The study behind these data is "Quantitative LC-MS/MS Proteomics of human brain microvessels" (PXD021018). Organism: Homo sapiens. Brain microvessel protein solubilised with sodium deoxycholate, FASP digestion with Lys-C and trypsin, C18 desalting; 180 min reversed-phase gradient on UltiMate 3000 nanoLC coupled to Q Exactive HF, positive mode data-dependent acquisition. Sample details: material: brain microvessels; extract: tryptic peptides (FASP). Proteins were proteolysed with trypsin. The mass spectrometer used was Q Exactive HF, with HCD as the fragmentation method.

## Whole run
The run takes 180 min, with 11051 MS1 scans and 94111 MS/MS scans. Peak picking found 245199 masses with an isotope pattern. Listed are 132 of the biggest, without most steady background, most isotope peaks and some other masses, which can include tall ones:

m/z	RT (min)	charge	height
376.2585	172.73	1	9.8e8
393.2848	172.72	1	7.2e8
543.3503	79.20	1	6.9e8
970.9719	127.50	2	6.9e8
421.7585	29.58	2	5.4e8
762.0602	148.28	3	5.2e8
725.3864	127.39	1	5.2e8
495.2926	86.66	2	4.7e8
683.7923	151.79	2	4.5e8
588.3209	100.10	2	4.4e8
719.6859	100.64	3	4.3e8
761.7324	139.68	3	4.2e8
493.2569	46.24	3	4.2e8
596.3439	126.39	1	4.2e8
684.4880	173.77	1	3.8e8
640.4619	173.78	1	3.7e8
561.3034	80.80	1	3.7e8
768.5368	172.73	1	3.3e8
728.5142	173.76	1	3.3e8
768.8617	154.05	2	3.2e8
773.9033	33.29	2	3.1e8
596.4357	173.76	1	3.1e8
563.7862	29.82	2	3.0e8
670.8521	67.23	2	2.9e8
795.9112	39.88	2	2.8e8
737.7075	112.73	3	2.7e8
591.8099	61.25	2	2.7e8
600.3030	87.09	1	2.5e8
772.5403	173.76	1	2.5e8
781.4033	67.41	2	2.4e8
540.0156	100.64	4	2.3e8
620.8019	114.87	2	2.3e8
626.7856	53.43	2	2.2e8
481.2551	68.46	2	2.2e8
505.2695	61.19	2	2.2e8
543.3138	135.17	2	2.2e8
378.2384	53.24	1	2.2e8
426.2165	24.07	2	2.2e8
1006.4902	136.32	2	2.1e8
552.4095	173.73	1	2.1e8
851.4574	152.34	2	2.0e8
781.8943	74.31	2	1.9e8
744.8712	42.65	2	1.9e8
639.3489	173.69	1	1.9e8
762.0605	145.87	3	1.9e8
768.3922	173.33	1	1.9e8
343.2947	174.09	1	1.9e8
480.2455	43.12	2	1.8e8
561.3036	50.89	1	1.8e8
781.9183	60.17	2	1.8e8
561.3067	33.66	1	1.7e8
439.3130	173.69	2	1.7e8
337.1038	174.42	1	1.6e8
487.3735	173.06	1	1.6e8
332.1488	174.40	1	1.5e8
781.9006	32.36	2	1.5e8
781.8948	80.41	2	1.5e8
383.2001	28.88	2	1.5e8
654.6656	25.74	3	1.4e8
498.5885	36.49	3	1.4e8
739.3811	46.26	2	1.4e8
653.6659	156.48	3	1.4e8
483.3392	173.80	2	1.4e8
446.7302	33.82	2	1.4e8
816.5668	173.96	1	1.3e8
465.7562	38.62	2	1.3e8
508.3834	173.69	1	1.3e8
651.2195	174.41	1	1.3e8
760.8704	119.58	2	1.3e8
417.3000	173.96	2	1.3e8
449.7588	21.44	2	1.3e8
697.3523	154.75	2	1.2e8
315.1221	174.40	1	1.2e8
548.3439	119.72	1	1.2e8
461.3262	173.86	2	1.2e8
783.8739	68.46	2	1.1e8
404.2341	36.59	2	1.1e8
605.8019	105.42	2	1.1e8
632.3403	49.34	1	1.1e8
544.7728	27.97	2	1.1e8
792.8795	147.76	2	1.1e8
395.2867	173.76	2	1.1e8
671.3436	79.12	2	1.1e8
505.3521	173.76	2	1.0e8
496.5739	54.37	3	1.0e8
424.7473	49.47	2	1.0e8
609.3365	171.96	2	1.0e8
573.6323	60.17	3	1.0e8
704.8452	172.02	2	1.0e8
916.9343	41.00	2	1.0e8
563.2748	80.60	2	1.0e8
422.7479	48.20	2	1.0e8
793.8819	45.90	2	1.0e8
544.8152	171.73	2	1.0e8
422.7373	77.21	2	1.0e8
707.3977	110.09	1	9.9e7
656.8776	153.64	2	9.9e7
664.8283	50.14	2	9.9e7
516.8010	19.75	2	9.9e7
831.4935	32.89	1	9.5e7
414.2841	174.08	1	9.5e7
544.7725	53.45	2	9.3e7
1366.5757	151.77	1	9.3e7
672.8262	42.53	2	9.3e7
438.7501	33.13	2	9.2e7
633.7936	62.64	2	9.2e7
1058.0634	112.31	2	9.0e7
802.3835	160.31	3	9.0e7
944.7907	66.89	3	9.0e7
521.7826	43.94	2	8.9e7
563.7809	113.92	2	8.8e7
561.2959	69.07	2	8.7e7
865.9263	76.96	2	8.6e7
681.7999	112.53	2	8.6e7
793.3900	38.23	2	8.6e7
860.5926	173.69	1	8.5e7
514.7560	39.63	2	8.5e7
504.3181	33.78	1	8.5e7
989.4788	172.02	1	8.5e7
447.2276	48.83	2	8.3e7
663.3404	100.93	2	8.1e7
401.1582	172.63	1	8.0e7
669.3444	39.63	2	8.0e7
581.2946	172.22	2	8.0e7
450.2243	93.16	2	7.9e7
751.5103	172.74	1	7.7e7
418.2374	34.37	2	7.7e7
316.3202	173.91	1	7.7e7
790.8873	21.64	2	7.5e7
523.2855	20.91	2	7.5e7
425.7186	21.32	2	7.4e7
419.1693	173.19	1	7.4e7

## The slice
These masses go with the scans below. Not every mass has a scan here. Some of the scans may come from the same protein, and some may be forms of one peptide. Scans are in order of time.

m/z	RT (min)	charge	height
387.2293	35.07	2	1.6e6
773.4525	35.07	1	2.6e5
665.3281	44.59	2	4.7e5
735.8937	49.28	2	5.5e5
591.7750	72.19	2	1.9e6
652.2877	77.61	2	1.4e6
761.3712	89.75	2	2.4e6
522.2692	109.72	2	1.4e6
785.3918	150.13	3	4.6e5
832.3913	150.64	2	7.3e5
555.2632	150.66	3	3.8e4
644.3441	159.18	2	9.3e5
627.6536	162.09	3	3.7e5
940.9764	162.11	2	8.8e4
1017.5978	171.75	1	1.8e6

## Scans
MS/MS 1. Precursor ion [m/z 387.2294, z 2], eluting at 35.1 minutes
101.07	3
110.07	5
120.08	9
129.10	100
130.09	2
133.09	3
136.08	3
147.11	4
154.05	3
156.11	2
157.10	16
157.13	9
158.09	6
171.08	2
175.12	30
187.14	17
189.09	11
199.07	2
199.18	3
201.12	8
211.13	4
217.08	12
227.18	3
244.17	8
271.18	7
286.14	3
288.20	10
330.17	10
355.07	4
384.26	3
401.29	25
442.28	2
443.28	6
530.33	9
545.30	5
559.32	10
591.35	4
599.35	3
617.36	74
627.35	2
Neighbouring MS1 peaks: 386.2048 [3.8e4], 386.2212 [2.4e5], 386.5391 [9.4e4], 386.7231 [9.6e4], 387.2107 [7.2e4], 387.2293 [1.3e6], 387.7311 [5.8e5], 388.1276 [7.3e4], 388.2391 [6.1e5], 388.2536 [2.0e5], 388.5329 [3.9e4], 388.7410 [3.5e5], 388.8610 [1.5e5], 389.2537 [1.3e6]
Top candidate: GVSELLR
Assignment confidence: 0.99
Source protein: KN motif and ankyrin repeat domain-containing protein 3 (KANK3, Q6NY19)
Explained peaks:
129.10	a2
617.36	y5
175.12	y1
401.29	y3
157.10	b2
217.08	int(SE)
189.09	int(SE-CO)
288.20	y2
330.17	int(SEL)
530.33	y4
271.18	y2-NH3
158.09	y1-NH3
199.18	int(LL-CO)
384.26	y3-NH3
227.18	int(LL)
199.07	int(SE-H2O)

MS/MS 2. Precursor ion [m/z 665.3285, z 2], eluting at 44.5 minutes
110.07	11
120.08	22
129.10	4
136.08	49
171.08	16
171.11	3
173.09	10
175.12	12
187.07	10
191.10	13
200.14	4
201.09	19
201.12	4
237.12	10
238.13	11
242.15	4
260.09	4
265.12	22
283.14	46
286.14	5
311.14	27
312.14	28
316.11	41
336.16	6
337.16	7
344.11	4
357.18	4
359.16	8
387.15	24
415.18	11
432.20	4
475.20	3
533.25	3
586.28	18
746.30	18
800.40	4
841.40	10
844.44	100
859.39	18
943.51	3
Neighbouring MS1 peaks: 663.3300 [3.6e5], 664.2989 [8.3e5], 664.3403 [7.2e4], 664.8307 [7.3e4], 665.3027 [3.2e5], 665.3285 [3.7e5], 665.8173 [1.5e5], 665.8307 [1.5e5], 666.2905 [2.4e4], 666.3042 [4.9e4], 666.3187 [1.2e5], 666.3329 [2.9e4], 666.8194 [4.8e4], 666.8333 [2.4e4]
Top candidate: AEDAVPTLTPC[Carbamidomethyl]R
Assignment confidence: 0.99
Source protein: Cytochrome b-c1 complex subunit 1, mitochondrial (UQCRC1, P31930)
Explained peaks:
844.44	y7
316.11	b3
387.15	b4
201.09	b2
175.12	y1
415.18	y3-NH3
173.09	a2
359.16	a4
286.14	int(DAV)
432.20	y3
533.25	y4
943.51	y8

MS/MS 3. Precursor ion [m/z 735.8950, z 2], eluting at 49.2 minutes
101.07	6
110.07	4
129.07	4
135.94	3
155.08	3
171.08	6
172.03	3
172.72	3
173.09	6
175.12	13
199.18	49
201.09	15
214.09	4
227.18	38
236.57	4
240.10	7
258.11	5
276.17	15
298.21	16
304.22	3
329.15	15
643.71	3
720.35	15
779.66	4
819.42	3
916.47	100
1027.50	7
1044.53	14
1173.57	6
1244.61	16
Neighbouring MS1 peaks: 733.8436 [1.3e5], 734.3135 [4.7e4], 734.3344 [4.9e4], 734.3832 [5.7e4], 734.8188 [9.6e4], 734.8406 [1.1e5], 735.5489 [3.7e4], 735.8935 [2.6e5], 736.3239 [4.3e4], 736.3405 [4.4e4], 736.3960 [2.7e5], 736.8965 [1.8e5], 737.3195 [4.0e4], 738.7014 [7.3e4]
Top candidate: LIAEQPVSEVETR
Assignment confidence: 0.99
Source protein: NADH dehydrogenase [ubiquinone] iron-sulfur protein 6, mitochondrial (NDUFS6, O75380)
Explained peaks:
916.47	y8
199.18	a2
227.18	b2
298.21	b3
1244.61	y11
276.17	y2
201.09	int(AE)
720.35	y6
329.15	int(AEQ)
1044.53	y9
175.12	y1
1027.50	y9-NH3
240.10	int(EQ-H2O)
1173.57	y10
173.09	int(AE-CO)
101.07	imm(Q)
258.11	int(EQ)
819.42	y7

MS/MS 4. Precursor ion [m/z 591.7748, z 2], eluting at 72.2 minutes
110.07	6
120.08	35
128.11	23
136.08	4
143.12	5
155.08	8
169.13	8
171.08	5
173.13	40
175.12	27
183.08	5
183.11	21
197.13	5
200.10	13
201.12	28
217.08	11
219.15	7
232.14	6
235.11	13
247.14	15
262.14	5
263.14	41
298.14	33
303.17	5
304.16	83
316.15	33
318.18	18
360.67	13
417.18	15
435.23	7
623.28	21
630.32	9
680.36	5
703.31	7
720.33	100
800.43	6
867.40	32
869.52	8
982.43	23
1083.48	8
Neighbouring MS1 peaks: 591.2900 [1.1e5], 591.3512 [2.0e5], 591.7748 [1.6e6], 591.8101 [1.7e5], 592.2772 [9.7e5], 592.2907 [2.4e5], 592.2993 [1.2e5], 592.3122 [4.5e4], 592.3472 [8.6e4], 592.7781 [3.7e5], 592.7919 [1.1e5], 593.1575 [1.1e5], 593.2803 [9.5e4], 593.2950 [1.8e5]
Top candidate: VTDFPGFDER
Assignment confidence: 0.99
Source protein: Annexin A5 (ANXA5, P08758)
Explained peaks:
720.33	y6
304.16	y2
173.13	a2
120.08	imm(F)
316.15	b3
298.14	b3-H2O
867.40	y7
201.12	b2
175.12	y1
982.43	y8
623.28	y5
183.11	b2-H2O
417.18	int(DFPG)
360.67	y6^2
217.08	int(TD)
155.08	int(PG)
1083.48	y9
703.31	y6-NH3

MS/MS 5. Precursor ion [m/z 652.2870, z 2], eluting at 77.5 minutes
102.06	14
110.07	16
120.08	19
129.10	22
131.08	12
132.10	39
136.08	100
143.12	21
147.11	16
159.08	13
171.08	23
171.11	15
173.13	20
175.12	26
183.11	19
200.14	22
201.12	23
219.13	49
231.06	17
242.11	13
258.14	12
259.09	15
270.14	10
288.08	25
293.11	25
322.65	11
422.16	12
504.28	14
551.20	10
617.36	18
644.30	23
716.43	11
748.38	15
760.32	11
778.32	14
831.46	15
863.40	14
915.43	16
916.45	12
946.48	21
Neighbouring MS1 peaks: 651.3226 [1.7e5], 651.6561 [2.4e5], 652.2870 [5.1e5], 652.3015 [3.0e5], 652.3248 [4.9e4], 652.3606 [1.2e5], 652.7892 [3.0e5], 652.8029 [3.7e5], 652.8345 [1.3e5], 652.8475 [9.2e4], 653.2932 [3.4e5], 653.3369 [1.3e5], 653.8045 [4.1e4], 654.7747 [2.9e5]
Top candidate: QVYEEEYGSSL
Assignment confidence: 0.65
Source protein: Annexin A5 (ANXA5, P08758), if the peptide is right
Explained peaks:
136.08	imm(Y)
219.13	y2
132.10	y1
201.12	y2-H2O
200.14	a2
102.06	imm(E)
778.32	b6
422.16	int(YEE)
760.32	b6-H2O
551.20	int(YEEE)

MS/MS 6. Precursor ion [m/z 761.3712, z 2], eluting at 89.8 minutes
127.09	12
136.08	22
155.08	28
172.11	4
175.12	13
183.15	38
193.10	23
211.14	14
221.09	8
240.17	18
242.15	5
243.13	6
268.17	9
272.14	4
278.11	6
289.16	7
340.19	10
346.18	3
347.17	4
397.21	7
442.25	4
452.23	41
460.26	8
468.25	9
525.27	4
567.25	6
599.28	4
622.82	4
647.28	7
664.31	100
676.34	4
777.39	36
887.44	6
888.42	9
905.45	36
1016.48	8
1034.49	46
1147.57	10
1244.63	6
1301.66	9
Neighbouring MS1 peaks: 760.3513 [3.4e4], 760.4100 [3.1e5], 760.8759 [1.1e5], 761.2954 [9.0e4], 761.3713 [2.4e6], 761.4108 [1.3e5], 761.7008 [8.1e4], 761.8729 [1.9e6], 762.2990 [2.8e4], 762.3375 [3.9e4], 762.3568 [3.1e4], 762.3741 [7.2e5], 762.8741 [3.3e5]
Top candidate: GYGPIEQLPDYNR
Assignment confidence: 0.99
Source protein: Cytochrome b-c1 complex subunit 1, mitochondrial (UQCRC1, P31930)
Explained peaks:
664.31	y5
1034.49	y8
452.23	y3
183.15	int(PI-CO)
905.45	y7
777.39	y6
155.08	int(GP)
193.10	a2
136.08	imm(Y)
211.14	int(PI)
175.12	y1
127.09	int(GP-CO)
340.19	int(PIE)
1147.57	y9
888.42	y7-NH3
1301.66	y11
268.17	int(GPI)
468.25	int(PIEQ)
221.09	b2
1016.48	y8-H2O
397.21	int(GPIE)
647.28	y5-NH3
289.16	y2
1244.63	y10
567.25	y4
278.11	b3
243.13	int(IE)
887.44	y7-H2O
242.15	int(QL)
599.28	b6-H2O
622.82	y10^2
272.14	y2-NH3

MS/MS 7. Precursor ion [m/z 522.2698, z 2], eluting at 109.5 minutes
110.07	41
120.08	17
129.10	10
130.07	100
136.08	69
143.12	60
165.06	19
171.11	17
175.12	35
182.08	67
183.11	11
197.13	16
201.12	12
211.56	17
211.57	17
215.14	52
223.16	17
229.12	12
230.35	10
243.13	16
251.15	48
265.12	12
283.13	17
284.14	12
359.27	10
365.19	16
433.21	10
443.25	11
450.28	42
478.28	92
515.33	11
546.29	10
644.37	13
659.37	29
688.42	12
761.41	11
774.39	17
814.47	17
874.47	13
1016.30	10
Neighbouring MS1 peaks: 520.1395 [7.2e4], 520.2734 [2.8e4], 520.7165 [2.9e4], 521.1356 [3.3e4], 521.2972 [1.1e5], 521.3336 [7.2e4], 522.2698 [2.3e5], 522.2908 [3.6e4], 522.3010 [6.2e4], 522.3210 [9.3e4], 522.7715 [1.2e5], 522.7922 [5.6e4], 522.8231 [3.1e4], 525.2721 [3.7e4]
Top candidate: HLGGIPWTY
Assignment confidence: 0.99
Source protein: Cytochrome b-c1 complex subunit 1, mitochondrial (UQCRC1, P31930)
Explained peaks:
478.28	b5
136.08	imm(Y)
182.08	y1
251.15	b2
450.28	a5
110.07	imm(H)
283.13	y2
223.16	a2
365.19	b4
265.12	y2-H2O
761.41	b7

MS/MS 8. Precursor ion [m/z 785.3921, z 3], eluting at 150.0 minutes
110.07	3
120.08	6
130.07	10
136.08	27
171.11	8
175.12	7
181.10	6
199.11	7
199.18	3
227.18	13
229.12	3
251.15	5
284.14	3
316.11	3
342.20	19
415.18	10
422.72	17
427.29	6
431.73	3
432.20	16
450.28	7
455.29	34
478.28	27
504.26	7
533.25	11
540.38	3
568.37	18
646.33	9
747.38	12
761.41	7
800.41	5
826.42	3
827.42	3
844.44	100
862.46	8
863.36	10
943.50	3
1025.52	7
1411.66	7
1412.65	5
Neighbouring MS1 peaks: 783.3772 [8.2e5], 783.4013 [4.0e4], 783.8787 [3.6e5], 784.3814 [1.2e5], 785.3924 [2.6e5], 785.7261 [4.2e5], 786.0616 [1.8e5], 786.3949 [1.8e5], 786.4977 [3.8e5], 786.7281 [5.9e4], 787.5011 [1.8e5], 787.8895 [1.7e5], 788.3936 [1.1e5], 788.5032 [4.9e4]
Compared with scan 2, the neutral mass is about 1024.51 Da heavier. Recurring here: that scan's y1, y3, y4, y7 and y8. Moved by the same mass: that scan's b4 to 1411.66 (b13 here).
Top candidate: HLGGIPWTYAEDAVPTLTPC[Carbamidomethyl]R
Assignment confidence: 0.99
Source protein: Cytochrome b-c1 complex subunit 1, mitochondrial (UQCRC1, P31930)
Explained peaks:
844.44	y7
478.28	b5
136.08	imm(Y)
422.72	y7^2
432.20	y3
747.38	y6
533.25	y4
415.18	y3-NH3
646.33	y5
171.11	int(LG)
862.46	b8
450.28	a5
175.12	y1
1025.52	b9
199.11	int(PT)
761.41	b7
1411.66	b13
504.26	b9-H2O^2
181.10	int(PT-H2O)
251.15	b2
827.42	y7-NH3
110.07	imm(H)
943.50	y8
431.73	b8^2
826.42	y7-H2O
316.11	int(AED)
284.14	int(PW)

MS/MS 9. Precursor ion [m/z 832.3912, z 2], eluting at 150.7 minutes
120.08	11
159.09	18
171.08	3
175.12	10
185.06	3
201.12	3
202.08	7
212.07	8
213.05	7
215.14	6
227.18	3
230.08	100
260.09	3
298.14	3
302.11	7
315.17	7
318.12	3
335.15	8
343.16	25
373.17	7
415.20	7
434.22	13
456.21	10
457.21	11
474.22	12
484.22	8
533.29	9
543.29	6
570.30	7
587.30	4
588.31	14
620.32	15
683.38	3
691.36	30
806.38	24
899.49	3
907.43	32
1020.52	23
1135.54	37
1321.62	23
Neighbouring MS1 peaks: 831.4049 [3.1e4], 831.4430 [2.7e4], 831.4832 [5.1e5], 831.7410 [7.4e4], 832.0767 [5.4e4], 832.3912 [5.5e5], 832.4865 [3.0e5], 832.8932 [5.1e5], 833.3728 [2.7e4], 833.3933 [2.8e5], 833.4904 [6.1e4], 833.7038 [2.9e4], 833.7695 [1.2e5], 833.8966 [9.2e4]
Top candidate: DNLWDLTDASVVC[Carbamidomethyl]R
Assignment confidence: 0.99
Source protein: Galectin-3-binding protein (LGALS3BP, Q08380)
Explained peaks:
230.08	b2
1135.54	y10
907.43	y8
691.36	y6
343.16	b3
806.38	y7
1020.52	y9
1321.62	y11
159.09	imm(W)
620.32	y5
434.22	y3
175.12	y1
533.29	y4
212.07	b2-H2O
335.15	y2
213.05	b2-NH3
315.17	a3
202.08	a2
415.20	int(LWD)
302.11	int(WD)
373.17	int(DASV)
215.14	int(LT)
318.12	y2-NH3

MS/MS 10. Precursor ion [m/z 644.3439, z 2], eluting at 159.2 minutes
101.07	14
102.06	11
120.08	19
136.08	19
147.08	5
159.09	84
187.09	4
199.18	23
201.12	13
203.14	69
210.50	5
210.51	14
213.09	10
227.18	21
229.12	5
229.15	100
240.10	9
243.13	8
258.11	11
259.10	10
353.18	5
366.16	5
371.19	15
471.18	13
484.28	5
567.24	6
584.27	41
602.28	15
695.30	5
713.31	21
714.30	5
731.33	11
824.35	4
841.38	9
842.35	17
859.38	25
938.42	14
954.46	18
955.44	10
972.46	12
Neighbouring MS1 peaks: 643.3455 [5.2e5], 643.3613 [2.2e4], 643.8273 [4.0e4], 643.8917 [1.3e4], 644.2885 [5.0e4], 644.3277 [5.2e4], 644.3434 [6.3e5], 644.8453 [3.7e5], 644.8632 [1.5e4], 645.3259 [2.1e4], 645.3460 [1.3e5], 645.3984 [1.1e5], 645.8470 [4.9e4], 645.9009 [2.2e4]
Top candidate: ETSGNLEQLLLA
Assignment confidence: 0.90
Source protein: Annexin A5 (ANXA5, P08758)
Explained peaks:
203.14	y2
584.27	b6-H2O
859.38	b8
199.18	int(LL-CO)
227.18	int(LL)
713.31	b7-H2O
954.46	b9-H2O
842.35	b8-NH3
602.28	b6
371.19	int(LEQ)
101.07	imm(Q)
471.18	b5-H2O
972.46	b9
258.11	int(EQ)
102.06	a1
731.33	b7
955.44	b9-NH3
213.09	b2-H2O
259.10	int(SGN)
240.10	int(EQ-H2O)
841.38	b8-H2O
243.13	int(LE)
484.28	int(LEQL)
714.30	b7-NH3
353.18	int(LEQ-H2O)

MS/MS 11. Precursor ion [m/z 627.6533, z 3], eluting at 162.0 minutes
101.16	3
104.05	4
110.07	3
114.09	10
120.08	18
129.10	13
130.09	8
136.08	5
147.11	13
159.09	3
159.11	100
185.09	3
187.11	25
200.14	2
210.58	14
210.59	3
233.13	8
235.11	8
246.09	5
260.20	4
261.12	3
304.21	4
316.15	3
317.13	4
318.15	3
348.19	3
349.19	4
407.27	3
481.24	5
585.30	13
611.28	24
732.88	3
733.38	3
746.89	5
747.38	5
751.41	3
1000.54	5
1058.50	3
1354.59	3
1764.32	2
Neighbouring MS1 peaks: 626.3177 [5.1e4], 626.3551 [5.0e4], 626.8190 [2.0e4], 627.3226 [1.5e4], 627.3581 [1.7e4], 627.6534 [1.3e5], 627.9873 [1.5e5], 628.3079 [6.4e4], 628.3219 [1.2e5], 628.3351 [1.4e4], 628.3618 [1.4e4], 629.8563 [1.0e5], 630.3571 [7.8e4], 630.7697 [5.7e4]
Top candidate: SVETPYGFHLDLDFLK
Assignment confidence: 0.90
Source protein: KN motif and ankyrin repeat domain-containing protein 3 (KANK3, Q6NY19) (or a close relative)
Explained peaks:
159.11	a2
187.11	b2
120.08	imm(F)
147.11	y1
129.10	y1-H2O
233.13	int(PY-CO)
130.09	y1-NH3
1000.54	y8
136.08	imm(Y)
260.20	y2
407.27	y3
318.15	int(PYG)
733.38	y6-NH3
110.07	imm(H)
261.12	int(PY)
732.88	y12^2
316.15	b3

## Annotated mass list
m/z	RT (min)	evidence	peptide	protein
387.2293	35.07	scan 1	GVSELLR	KANK3
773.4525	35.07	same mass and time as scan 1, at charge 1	GVSELLR	KANK3
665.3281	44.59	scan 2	AEDAVPTLTPC[Carbamidomethyl]R	UQCRC1
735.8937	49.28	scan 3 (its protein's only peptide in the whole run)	LIAEQPVSEVETR	NDUFS6 (rests on one peptide)
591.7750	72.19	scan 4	VTDFPGFDER	ANXA5
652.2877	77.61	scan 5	QVYEEEYGSSL (uncertain)	ANXA5, if the peptide is right
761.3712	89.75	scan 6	GYGPIEQLPDYNR	UQCRC1
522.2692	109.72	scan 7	HLGGIPWTY	UQCRC1
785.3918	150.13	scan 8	HLGGIPWTYAEDAVPTLTPC[Carbamidomethyl]R	UQCRC1
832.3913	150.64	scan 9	DNLWDLTDASVVC[Carbamidomethyl]R	LGALS3BP
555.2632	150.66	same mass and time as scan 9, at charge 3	DNLWDLTDASVVC[Carbamidomethyl]R	LGALS3BP
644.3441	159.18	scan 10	ETSGNLEQLLLA	ANXA5
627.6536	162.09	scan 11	SVETPYGFHLDLDFLK	KANK3 (or a close relative)
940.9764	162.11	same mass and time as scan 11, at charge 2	SVETPYGFHLDLDFLK	KANK3 (or a close relative)
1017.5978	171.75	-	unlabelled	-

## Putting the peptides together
- Scans 1 and 11: 2 peptides of KN motif and ankyrin repeat domain-containing protein 3 (KANK3, Q6NY19). These scans cover residues 35-50 and 367-373 of its 821 residues. 1 of the peptides could also come from a close relative.
- Scans 2, 6, 7 and 8: 4 peptides of Cytochrome b-c1 complex subunit 1, mitochondrial (UQCRC1, P31930). These scans cover residues 249-269 and 458-470 of its 480 residues.
- Scans 4 and 10: 2 peptides of Annexin A5 (ANXA5, P08758). These scans cover residues 9-18 and 228-239 of its 320 residues. Scan 5 may belong here too.